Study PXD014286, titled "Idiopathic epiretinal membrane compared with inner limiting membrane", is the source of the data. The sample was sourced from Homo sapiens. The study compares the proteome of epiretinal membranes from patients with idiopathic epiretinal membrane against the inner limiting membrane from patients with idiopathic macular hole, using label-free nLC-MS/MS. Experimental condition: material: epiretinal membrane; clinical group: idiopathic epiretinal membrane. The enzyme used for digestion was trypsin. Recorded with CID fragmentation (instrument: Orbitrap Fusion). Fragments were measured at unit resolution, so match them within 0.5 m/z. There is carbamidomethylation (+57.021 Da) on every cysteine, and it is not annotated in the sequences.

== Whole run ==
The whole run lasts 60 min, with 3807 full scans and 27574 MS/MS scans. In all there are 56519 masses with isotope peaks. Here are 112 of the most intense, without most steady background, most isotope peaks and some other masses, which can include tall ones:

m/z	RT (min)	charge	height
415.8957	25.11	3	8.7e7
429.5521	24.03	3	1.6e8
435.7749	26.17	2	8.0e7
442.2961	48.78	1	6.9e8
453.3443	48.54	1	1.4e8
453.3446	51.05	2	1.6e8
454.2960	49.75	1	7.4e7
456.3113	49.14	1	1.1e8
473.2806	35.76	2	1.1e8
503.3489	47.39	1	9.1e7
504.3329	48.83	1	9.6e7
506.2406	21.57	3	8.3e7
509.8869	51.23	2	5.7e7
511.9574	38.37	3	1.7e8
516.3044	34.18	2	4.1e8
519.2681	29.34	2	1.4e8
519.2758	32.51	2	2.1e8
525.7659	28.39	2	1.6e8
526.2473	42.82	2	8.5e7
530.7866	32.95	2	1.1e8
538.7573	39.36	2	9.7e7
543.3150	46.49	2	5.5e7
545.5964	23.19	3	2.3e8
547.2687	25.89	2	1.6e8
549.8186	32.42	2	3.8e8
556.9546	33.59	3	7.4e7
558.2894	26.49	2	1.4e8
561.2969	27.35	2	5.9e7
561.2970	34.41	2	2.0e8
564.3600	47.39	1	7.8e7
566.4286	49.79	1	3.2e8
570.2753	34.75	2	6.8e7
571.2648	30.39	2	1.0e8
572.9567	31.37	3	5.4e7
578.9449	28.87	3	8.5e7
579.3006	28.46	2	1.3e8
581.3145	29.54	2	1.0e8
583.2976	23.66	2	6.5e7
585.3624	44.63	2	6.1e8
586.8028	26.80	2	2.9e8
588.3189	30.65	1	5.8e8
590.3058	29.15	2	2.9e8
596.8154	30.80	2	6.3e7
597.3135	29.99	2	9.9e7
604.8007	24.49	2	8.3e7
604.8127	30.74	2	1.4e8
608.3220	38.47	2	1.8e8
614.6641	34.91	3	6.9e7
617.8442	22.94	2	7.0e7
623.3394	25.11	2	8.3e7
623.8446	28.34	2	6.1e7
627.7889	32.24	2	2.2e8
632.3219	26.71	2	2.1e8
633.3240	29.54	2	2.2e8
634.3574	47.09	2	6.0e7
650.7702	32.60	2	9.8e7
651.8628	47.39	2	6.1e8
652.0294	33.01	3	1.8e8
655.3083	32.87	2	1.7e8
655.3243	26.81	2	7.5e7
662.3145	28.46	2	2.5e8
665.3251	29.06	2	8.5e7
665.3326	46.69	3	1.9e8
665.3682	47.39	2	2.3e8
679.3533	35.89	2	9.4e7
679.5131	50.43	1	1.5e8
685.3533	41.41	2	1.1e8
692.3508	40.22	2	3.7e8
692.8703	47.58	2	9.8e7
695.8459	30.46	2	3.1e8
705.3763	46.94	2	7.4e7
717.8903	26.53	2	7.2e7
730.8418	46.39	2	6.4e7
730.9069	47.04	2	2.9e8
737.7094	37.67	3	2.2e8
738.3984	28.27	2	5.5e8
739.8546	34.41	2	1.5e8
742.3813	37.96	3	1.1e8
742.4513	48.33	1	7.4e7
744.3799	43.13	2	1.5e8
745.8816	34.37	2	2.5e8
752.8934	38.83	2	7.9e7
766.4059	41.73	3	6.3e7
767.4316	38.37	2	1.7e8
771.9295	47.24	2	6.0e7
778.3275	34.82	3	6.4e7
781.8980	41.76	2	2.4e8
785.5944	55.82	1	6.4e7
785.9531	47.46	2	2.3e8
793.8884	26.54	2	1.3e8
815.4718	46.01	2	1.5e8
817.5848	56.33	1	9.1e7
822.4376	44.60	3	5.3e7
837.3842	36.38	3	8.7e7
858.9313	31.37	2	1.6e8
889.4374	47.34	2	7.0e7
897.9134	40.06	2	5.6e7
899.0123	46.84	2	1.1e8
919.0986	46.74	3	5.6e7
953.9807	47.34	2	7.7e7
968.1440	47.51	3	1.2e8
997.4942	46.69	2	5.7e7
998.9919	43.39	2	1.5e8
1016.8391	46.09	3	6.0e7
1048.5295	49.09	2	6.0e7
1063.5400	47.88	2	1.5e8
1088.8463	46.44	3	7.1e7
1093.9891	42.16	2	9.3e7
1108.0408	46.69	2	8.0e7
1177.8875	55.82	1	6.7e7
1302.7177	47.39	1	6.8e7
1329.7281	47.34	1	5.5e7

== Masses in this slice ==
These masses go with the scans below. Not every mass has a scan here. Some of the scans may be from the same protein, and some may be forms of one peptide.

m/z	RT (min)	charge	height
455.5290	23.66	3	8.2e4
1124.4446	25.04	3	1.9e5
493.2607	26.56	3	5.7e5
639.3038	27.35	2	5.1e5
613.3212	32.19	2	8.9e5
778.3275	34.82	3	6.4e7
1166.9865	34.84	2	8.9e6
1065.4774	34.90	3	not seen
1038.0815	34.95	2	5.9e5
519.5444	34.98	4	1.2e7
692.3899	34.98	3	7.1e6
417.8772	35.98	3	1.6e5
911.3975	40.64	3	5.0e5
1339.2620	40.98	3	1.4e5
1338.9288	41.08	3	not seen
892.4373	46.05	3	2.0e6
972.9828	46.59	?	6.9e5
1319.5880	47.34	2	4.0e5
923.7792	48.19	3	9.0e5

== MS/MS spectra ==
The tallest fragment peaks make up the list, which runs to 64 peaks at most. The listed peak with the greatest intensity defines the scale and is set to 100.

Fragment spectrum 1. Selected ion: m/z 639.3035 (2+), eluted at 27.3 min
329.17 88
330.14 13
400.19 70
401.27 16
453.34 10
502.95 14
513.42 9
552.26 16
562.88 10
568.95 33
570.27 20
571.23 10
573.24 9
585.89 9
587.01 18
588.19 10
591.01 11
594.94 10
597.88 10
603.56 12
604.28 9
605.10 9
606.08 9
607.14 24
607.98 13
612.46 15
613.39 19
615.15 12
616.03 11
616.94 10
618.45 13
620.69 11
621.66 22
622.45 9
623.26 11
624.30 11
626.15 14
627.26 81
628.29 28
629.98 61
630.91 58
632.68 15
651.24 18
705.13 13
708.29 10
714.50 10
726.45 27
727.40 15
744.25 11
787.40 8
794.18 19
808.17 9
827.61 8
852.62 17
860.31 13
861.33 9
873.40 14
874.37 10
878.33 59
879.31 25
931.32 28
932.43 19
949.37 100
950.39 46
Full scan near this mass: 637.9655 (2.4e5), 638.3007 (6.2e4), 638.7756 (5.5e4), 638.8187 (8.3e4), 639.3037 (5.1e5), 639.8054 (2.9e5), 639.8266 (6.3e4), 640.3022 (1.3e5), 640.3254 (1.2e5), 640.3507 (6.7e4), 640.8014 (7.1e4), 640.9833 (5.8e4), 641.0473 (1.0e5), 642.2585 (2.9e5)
Peptide candidates:
* SGEMM(+15.99)VGGLAPGR: firm
Protein: Glial fibrillary acidic protein (GFAP, P14136)
Peak annotations: 949.37 b10, 329.17 y3, 627.26 y7, 400.19 y4, 629.98 precursor-H2O²⁺, 878.33 b9, 950.39 b10+i, 628.29 y7+i, 931.32 b10-H2O, 726.45 y8, 879.31 b9+i, 570.27 y6, 932.43 b10-H2O+i, 651.24 b6, 401.27 y4+i, 552.26 b5 or y6-H2O, 727.40 y8+i, 873.40 y9, 860.31 b9-H2O, 708.29 b7, 571.23 y6+i, 513.42 y5, 861.33 b9-H2O+i

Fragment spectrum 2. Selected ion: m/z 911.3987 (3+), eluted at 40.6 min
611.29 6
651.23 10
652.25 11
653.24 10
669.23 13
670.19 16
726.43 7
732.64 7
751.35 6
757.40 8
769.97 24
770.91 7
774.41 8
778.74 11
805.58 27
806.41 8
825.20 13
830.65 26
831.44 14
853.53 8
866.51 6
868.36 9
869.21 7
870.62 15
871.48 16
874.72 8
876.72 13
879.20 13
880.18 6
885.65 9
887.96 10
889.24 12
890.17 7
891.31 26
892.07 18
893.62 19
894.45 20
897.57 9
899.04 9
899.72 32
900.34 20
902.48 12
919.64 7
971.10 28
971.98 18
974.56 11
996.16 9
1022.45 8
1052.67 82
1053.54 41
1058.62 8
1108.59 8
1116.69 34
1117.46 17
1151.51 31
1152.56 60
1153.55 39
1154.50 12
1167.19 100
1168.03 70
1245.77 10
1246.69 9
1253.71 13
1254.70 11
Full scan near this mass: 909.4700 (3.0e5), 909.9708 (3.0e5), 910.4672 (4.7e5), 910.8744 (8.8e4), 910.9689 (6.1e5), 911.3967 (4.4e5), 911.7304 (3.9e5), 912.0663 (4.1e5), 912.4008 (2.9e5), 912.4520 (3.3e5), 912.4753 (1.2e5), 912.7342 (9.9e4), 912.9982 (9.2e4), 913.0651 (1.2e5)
Peptide candidates:
* EIR(+0.98)TQYEAMASSNMHEAEEWYR: tentative
* EIRTQ(+0.98)YEAMASSNMHEAEEWYR: speculative
* EIRTQYEAMASSN(+0.98)MHEAEEWYR: speculative
Protein: Glial fibrillary acidic protein (GFAP, P14136)
Peak annotations, taking the likeliest candidate: 1167.19 y19²⁺, 1052.67 y17²⁺, 1116.69 y18²⁺, 971.10 y16²⁺, 805.58 y13²⁺, 769.97 y12²⁺, 974.56 b8-H2O, 1245.77 y20²⁺, 853.53 y6 or b21³⁺, 774.41 b6-H2O, 726.43 y11²⁺, 611.29 b5-H2O

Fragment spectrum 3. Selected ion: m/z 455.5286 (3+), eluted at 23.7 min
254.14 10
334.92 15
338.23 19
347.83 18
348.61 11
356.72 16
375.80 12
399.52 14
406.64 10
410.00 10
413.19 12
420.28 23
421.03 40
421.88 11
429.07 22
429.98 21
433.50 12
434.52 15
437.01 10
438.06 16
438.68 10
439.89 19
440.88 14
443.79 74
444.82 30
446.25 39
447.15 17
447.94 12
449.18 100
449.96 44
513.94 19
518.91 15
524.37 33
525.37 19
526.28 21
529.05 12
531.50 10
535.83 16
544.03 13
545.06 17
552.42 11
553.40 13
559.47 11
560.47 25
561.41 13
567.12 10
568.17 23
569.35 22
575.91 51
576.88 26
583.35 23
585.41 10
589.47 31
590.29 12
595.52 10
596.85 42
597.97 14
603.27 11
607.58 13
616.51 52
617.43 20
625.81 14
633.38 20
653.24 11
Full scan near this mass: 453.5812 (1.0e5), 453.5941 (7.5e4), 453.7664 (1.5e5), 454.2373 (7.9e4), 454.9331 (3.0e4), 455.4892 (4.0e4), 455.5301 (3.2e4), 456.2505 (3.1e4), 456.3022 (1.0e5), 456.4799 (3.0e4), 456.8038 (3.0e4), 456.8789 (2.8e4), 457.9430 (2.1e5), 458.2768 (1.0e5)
Peptide candidates:
* NMHEAEEWYR: good
Protein: Glial fibrillary acidic protein (GFAP, P14136)
Peak annotations: 421.03 b7²⁺, 524.37 y3, 560.47 y8²⁺, 583.35 b5, 338.23 y2, 356.72 b6²⁺, 625.81 y9²⁺, 653.24 y4

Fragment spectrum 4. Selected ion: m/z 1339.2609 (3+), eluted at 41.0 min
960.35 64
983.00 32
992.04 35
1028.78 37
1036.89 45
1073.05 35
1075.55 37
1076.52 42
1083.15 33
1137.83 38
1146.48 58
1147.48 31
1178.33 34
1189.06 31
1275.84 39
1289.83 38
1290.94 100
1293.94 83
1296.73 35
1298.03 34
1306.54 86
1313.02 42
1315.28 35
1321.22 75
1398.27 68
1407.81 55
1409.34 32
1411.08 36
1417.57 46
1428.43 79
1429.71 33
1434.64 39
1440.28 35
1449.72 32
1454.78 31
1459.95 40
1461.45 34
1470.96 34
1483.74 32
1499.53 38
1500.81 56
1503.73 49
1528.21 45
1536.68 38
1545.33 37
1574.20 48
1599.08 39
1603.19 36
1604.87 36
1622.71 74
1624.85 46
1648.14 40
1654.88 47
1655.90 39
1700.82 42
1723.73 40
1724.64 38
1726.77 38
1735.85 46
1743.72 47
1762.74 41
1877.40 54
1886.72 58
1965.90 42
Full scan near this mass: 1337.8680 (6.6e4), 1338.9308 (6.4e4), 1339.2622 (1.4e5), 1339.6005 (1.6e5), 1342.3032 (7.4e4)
Peptide candidates:
* YLAGSTIYFHCDN(+0.98)GYSLAGAETSTCQADGTWSSPTPK selected as M+1: tentative
* YLAGSTIYFHCDNGYSLAGAETSTCQADGTWSSPTPK selected as M+2: speculative
Protein: Sushi domain-containing protein 2 (SUSD2, Q9UGT4)
Peak annotations, taking the likeliest candidate: 1290.94 b24²⁺, 1293.94 y25²⁺, 1428.43 b12, 1622.71 y15, 960.35 y9, 1146.48 y11, 1886.72 b35²⁺, 1743.72 b32²⁺, 1528.21 b28²⁺, 1723.73 y16, 1434.64 y13, 1724.64 y16+i, 1075.55 y10, 1083.15 y21²⁺, 1147.48 y11+i

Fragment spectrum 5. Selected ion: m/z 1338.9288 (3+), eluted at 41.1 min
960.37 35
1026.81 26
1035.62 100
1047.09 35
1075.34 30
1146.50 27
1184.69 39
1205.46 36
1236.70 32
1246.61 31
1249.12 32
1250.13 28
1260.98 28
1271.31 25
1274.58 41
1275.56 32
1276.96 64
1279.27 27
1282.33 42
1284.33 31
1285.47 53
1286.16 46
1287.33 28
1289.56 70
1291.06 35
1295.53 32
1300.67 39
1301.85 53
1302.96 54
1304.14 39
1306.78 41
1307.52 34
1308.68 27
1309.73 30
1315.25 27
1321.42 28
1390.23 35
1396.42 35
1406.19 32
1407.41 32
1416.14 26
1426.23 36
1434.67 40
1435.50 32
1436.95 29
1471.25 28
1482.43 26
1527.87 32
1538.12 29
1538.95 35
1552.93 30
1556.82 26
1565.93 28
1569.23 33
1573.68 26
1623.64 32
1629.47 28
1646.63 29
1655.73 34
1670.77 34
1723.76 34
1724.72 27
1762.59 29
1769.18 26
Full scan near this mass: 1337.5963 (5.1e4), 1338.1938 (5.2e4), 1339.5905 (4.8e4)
Peptide candidates:
* YLAGSTIYFHCDNGYSLAGAETSTCQADGTWSSPTPK selected as M+1: fair
* YLAGSTIYFHCDN(+0.98)GYSLAGAETSTCQADGTWSSPTPK: speculative
Protein: Sushi domain-containing protein 2 (SUSD2, Q9UGT4)
Peak annotations, taking the likeliest candidate: 1274.58 y12, 1434.67 y13, 960.37 y9, 1291.06 b24²⁺, 1723.76 y16, 1435.50 y13+i, 1275.56 y12+i, 1236.70 y24²⁺, 1527.87 b28²⁺, 1075.34 y10, 1762.59 b15, 1724.72 y16+i, 1146.50 y11, 1026.81 y20²⁺

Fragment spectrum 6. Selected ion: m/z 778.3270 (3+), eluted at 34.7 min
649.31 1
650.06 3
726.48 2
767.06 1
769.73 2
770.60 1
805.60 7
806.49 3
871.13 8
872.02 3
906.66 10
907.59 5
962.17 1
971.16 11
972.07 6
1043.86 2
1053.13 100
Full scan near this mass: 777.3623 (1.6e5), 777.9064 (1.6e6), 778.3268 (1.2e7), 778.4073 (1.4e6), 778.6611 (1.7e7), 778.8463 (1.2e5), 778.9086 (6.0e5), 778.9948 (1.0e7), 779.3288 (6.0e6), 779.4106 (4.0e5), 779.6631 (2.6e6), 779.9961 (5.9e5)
Peptide candidates:
* TQYEAMASSNMHEAEEWYR: good
Protein: Glial fibrillary acidic protein (GFAP, P14136)
Peak annotations: 971.16 y16²⁺, 906.66 y15²⁺, 871.13 y14²⁺, 805.60 y13²⁺, 726.48 y11²⁺

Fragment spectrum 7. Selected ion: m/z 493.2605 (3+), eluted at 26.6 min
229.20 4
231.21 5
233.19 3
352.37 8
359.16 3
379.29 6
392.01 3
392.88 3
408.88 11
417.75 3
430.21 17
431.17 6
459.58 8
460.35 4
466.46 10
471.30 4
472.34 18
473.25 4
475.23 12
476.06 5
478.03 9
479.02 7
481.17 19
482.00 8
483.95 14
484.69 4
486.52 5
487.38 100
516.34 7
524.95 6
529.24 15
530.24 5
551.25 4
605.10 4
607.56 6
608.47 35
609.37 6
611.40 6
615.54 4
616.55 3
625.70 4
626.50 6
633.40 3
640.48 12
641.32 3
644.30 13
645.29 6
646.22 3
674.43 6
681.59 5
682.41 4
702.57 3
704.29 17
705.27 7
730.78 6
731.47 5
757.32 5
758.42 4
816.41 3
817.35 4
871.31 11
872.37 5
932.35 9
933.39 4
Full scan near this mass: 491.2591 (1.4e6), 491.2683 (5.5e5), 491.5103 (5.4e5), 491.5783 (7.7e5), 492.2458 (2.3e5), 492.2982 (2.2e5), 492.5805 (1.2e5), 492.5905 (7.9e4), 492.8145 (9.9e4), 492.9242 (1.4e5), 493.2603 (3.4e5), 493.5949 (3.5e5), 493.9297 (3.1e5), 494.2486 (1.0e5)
Peptide candidates:
* QQVHVELDVAKPD: firm
Protein: Glial fibrillary acidic protein (GFAP, P14136)
Peak annotations: 487.38 precursor-H2O³⁺, 430.21 y4, 704.29 b6-NH3, 529.24 y5, 644.30 y6, 475.23 b8²⁺ or b4-H2O, 408.88 b7-H2O²⁺, 466.46 b8-H2O²⁺, 352.37 b6-H2O²⁺, 705.27 b6-NH3+i, 431.17 y4+i, 379.29 y7²⁺, 645.29 y6+i, 611.40 y11²⁺, 757.32 y7, 231.21 y2, 530.24 y5+i, 229.20 a2, 417.75 b7²⁺, 359.16 y3

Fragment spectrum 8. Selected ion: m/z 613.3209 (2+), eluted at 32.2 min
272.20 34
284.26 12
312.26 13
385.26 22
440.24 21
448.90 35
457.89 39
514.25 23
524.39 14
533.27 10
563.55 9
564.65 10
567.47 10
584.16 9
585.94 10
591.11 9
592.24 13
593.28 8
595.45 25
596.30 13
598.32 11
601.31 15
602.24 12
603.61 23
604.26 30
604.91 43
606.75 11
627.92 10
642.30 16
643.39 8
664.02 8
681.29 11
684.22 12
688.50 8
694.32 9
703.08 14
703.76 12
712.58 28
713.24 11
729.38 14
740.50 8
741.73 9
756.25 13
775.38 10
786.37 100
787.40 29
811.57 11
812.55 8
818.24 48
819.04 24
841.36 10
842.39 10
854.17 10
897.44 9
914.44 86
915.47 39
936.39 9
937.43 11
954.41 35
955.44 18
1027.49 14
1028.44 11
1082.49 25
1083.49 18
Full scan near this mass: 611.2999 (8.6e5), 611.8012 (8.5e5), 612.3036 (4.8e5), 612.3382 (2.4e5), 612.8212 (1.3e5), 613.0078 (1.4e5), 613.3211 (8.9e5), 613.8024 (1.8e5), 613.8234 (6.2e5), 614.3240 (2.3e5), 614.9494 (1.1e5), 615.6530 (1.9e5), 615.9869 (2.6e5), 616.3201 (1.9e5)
Peptide candidates:
* RDPSQQELPR: firm
Protein: Fatty acid synthase (FASN, P49327)
Peak annotations: 954.41 y8 or b8, 272.20 y2, 604.26 precursor-H2O²⁺, 514.25 y4, 385.26 y3, 642.30 y5, 937.43 b8-NH3 or y8-NH3, 841.36 b7, 936.39 b8-H2O, 694.32 b6-H2O, 584.16 b5, 643.39 y5+i

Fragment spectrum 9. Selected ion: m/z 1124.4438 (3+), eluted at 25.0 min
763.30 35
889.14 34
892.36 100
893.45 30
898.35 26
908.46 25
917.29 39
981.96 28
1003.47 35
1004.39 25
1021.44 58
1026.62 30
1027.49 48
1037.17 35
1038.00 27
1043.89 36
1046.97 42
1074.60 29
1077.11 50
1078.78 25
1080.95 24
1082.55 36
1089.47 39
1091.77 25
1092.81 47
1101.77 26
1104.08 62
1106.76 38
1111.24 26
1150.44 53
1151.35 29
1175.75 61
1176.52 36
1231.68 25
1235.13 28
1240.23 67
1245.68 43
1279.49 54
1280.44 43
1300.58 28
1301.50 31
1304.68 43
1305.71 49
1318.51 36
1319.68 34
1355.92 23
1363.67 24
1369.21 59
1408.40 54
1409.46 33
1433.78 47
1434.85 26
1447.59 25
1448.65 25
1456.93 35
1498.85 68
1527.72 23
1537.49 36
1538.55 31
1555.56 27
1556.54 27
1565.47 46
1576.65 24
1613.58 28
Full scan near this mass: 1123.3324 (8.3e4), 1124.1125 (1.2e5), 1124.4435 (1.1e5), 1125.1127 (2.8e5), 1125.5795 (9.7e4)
Peptide candidates:
* EITDGEEKTEGEEEQEEEEEEEEEEGGDK selected as M+1: good
Protein: Protein canopy homolog 4 (CNPY4, Q8N129)
Peak annotations: 892.36 y8, 1240.23 b21²⁺, 1175.75 b20²⁺, 1369.21 b23²⁺, 1021.44 y9, 1408.40 y12, 1279.49 y11, 1150.44 y10, 1433.78 b24²⁺, 1280.44 y11+i, 1304.68 b22²⁺, 917.29 b16²⁺, 1537.49 y13, 1318.51 b12, 1456.93 y25²⁺, 763.30 y7, 1003.47 b9, 1319.68 b12+i, 1409.46 y12+i, 1538.55 y13+i, 893.45 y8+i, 1151.35 y10+i, 1300.58 b12-H2O, 1235.13 y21²⁺, 981.96 b17²⁺, 1555.56 b27²⁺ or y27-H2O²⁺, 1447.59 b13, 1448.65 b13+i, 1091.77 y18²⁺, 908.46 b16-H2O²⁺, 1576.65 b14, 1363.67 y23²⁺

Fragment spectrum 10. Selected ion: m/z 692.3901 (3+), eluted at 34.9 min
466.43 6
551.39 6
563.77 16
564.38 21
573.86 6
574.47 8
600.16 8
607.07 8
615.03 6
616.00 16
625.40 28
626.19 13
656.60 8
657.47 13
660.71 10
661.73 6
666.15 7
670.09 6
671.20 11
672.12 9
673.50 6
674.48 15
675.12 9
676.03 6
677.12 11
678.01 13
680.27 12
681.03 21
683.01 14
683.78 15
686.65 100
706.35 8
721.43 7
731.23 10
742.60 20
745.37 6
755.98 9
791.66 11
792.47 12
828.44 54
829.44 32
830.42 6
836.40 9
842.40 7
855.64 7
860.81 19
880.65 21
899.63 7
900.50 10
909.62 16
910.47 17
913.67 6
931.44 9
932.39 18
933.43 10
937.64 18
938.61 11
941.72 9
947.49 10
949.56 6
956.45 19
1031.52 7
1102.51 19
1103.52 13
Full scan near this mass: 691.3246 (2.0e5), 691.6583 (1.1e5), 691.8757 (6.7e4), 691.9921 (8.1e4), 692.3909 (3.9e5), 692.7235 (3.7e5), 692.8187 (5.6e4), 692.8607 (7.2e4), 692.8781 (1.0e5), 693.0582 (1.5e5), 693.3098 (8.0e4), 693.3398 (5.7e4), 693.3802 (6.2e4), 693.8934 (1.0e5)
Compared with scan 7, the neutral mass is about 597.39 Da heavier. Shifted by that mass, divided by the ion's charge: scan 7's y2 to 828.44 (y8 here), y3 to 956.45 (y9 here), y7²⁺ to 678.01 (y13²⁺ here).
Peptide candidates:
* QQVHVELDVAKPDLTAALK: firm
Protein: Glial fibrillary acidic protein (GFAP, P14136)
Peak annotations: 686.65 precursor-H2O³⁺, 828.44 y8, 829.44 y8+i, 742.60 y14²⁺, 956.45 y9, 932.39 b8-NH3, 563.77 y11²⁺, 678.01 y13²⁺, 933.43 b8-NH3+i, 731.23 y7, 931.44 b8-H2O, 949.56 b8

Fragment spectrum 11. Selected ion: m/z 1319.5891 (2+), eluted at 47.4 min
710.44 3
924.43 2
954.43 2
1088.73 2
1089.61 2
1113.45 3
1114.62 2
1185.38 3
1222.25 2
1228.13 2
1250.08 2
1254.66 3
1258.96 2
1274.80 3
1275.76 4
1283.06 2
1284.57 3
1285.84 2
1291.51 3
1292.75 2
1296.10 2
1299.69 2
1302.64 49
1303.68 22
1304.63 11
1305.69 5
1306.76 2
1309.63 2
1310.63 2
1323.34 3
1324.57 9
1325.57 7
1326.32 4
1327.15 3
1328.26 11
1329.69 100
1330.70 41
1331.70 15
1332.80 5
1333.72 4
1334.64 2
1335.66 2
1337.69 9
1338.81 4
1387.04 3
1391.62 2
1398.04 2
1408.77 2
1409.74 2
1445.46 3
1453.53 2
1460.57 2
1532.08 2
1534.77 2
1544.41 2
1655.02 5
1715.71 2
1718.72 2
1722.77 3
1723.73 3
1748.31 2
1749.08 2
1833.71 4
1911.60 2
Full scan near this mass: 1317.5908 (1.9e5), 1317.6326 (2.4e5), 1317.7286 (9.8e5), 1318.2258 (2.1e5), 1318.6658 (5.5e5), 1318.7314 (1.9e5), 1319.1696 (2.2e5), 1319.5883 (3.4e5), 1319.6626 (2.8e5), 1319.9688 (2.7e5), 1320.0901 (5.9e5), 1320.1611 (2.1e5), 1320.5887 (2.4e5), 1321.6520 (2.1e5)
Peptide candidates: no confident match

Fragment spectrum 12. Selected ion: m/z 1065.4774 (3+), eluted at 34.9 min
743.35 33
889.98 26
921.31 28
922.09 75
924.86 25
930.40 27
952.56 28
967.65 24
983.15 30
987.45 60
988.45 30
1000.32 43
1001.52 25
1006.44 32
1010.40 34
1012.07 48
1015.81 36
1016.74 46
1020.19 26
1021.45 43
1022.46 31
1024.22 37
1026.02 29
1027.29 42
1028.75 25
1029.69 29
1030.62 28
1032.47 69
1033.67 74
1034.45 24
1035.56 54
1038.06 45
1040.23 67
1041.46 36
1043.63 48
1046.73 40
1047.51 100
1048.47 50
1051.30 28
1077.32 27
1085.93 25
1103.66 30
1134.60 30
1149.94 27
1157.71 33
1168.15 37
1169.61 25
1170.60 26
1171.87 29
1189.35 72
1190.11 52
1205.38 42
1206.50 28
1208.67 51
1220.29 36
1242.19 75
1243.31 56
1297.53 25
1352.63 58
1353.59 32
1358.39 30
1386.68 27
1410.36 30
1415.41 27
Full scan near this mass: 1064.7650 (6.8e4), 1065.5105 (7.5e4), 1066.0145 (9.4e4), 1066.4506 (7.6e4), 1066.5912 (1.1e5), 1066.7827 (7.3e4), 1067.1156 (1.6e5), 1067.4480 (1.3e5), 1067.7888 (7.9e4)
Peptide candidates:
* GGSSSGGGYGSGGGGSSSVKGSSGEAFGSSVTFSFR selected as M+2: tentative
Protein: Keratin, type II cytoskeletal 2 epidermal (KRT2, P35908) (or a close relative), a common contaminant, if the peptide is right
Peak annotations: 1242.19 y27²⁺, 987.45 y9, 988.45 y9+i, 1103.66 b27²⁺, 1134.60 y10, 930.40 y8, 1169.61 b16

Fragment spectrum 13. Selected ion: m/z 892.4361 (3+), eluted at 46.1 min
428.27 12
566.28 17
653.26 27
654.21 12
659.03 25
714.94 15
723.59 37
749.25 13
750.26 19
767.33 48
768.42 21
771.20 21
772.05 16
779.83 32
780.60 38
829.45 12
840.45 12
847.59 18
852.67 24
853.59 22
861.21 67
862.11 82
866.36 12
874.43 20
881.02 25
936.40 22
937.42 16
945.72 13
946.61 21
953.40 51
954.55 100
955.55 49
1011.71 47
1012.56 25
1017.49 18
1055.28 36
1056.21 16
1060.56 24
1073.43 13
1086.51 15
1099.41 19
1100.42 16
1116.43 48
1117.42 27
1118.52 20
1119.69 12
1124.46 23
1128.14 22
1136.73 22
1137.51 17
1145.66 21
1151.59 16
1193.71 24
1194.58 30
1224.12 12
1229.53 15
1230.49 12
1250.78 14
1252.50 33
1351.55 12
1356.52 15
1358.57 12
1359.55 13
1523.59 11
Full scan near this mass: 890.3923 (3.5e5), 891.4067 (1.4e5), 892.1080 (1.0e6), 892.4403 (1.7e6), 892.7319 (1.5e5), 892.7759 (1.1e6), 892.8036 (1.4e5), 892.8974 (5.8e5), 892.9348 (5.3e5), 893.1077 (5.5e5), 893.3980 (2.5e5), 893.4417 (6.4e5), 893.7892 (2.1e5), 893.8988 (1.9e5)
Peptide candidates:
* NIITHAPNLDN(+0.98)IELYWNSYNNR: tentative
* NIITHAPN(+0.98)LDNIELYWNSYNNR: speculative
* N(+0.98)IITHAPNLDNIELYWNSYNNR: speculative
* NIITHAPNLDNIELYWNSYNNR selected as M+1: speculative
Protein: Protein NDRG2 (NDRG2, Q9UN36)
Peak annotations, taking the likeliest candidate: 862.11 b15²⁺, 953.40 y7, 767.33 y6, 1116.43 y8, 1011.71 b17²⁺, 780.60 b14²⁺, 723.59 b13²⁺, 1055.28 b18²⁺, 653.26 y5, 1128.14 b19-H2O²⁺, 936.40 y7-NH3, 768.42 y6+i, 750.26 y6-NH3, 1099.41 y8-NH3, 566.28 y4, 1100.42 y8-NH3+i, 937.42 y7-NH3+i, 1229.53 y9, 714.94 b13-H2O²⁺, 749.25 y6-H2O, 1230.49 y9+i, 654.21 y5+i, 1358.57 y10

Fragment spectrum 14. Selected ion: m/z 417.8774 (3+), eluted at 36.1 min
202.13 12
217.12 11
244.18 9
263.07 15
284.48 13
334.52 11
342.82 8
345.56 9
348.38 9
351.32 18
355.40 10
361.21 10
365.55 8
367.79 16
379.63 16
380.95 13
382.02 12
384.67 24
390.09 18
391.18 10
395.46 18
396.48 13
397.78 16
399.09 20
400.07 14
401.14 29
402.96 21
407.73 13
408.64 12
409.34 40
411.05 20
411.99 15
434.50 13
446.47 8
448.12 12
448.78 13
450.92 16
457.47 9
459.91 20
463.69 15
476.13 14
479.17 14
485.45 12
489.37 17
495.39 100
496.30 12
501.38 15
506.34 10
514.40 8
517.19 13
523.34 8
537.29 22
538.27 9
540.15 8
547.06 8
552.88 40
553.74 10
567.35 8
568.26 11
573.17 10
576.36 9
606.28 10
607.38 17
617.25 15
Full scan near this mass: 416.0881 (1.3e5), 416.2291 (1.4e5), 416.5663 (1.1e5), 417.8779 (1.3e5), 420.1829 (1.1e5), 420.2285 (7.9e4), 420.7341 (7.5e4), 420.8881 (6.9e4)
Peptide candidates:
* FDASFFGVHPK: firm
Protein: Fatty acid synthase (FASN, P49327)
Peak annotations: 495.39 y9²⁺, 552.88 y10²⁺, 537.29 y5, 459.91 y8²⁺, 263.07 b2, 568.26 b5, 538.27 y5+i, 244.18 y2, 342.82 y6²⁺

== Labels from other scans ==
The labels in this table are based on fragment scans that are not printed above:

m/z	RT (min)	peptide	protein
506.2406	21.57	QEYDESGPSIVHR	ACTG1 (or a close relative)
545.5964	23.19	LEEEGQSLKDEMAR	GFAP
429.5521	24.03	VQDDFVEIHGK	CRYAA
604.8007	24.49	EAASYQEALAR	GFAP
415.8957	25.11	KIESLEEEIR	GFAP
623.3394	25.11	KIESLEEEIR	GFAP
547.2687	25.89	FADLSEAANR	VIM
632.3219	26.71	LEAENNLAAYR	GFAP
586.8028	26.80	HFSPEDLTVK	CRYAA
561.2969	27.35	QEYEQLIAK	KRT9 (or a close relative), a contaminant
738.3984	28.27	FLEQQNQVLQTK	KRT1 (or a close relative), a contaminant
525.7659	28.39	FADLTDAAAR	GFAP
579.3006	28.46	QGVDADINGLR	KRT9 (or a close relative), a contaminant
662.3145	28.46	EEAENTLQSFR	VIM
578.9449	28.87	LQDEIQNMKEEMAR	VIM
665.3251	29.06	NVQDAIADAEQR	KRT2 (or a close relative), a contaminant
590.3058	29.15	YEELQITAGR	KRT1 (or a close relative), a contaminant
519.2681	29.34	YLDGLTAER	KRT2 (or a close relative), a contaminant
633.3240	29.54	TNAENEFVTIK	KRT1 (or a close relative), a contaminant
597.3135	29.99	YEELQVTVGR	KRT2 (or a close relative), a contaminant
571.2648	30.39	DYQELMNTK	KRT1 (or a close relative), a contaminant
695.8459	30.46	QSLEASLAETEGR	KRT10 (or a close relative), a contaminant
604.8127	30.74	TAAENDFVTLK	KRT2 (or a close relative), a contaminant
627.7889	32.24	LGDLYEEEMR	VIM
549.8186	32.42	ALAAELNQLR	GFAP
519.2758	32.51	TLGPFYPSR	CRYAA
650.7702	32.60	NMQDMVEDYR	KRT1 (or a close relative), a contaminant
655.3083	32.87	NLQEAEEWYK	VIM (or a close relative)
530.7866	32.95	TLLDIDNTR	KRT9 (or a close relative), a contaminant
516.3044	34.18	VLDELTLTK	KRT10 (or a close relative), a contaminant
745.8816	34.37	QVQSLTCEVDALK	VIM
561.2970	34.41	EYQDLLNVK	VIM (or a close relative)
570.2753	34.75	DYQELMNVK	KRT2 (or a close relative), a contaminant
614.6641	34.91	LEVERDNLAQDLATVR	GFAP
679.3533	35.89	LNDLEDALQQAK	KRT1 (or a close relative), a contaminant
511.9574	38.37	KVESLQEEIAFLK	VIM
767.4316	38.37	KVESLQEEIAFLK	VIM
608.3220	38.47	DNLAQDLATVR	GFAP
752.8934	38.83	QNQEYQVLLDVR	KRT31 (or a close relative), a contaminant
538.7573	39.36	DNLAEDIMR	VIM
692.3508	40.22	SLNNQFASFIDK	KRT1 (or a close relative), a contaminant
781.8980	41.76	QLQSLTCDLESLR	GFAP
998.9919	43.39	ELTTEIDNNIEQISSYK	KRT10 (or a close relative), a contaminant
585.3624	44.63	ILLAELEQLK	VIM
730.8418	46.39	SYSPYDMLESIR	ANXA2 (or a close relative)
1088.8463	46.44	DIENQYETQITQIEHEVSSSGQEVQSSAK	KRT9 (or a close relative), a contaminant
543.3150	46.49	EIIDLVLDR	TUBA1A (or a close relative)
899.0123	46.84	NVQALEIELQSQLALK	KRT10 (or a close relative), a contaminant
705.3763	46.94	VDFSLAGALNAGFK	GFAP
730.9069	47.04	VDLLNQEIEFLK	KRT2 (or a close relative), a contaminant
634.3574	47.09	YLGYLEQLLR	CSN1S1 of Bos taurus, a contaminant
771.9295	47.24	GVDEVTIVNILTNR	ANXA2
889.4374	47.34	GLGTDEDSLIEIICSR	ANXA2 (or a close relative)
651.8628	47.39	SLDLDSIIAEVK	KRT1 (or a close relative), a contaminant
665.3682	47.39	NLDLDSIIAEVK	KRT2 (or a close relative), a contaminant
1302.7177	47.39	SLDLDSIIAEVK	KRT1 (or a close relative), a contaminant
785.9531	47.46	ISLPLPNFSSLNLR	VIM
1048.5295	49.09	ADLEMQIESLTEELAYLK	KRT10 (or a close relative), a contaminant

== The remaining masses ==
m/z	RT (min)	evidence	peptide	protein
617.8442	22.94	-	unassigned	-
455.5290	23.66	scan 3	NMHEAEEWYR	GFAP
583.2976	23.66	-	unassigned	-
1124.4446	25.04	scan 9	EITDGEEKTEGEEEQEEEEEEEEEEGGDK selected as M+1	CNPY4
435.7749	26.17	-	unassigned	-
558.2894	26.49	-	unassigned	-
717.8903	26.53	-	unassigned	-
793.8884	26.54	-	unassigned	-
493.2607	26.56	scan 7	QQVHVELDVAKPD	GFAP
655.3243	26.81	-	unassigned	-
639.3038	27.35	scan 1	SGEMM(+15.99)VGGLAPGR	GFAP
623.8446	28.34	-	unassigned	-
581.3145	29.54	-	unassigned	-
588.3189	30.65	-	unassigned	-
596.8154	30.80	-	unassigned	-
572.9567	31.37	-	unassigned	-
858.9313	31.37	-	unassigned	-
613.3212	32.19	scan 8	RDPSQQELPR	FASN
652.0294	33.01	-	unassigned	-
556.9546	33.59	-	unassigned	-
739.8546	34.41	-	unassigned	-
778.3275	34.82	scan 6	TQYEAMASSNMHEAEEWYR	GFAP
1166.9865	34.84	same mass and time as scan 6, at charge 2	TQYEAMASSNMHEAEEWYR	GFAP
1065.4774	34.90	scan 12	GGSSSGGGYGSGGGGSSSVKGSSGEAFGSSVTFSFR selected as M+2 (uncertain)	KRT2 (or a close relative), a contaminant, if the peptide is right
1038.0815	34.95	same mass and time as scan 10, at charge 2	QQVHVELDVAKPDLTAALK	GFAP
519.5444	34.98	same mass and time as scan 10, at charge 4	QQVHVELDVAKPDLTAALK	GFAP
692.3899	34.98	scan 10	QQVHVELDVAKPDLTAALK	GFAP
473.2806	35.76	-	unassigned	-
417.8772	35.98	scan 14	FDASFFGVHPK	FASN
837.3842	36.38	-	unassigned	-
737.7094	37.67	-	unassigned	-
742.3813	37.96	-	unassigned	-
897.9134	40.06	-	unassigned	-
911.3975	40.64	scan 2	EIR(+0.98)TQYEAMASSNMHEAEEWYR (site uncertain)	GFAP
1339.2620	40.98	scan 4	YLAGSTIYFHCDN(+0.98)GYSLAGAETSTCQADGTWSSPTPK selected as M+1 (uncertain)	SUSD2
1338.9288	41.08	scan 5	YLAGSTIYFHCDNGYSLAGAETSTCQADGTWSSPTPK selected as M+1 (modification uncertain)	SUSD2
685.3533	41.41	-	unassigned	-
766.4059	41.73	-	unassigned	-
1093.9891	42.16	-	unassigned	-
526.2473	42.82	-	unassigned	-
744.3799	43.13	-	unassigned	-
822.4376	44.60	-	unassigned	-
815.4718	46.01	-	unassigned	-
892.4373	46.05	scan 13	NIITHAPNLDN(+0.98)IELYWNSYNNR (modification uncertain)	NDRG2
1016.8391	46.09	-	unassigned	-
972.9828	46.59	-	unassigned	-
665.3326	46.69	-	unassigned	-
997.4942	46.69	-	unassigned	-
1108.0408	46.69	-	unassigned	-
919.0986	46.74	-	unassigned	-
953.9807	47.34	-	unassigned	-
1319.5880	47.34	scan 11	unassigned	-
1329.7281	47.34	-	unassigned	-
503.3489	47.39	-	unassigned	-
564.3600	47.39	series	likely an ethoxylated polymer, one of a series with steps of C2H4O	-
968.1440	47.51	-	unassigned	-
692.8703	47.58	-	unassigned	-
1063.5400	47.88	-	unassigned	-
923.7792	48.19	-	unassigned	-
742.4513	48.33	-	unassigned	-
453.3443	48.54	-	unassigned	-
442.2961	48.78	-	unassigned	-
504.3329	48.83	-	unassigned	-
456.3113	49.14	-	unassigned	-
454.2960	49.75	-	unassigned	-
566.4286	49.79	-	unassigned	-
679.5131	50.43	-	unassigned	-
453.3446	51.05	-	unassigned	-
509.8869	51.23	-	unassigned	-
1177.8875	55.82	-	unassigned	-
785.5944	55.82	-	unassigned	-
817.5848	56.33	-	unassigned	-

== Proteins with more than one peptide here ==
- Scans 1, 2, 3, 6, 7 and 10: 6 peptides of Glial fibrillary acidic protein (GFAP, P14136). These scans cover residues 17-29 and 218-258 of its 432 residues.
- Scans 8 and 14: 2 peptides of Fatty acid synthase (FASN, P49327). These scans cover residues 60-70 and 1171-1180 of its 2511 residues.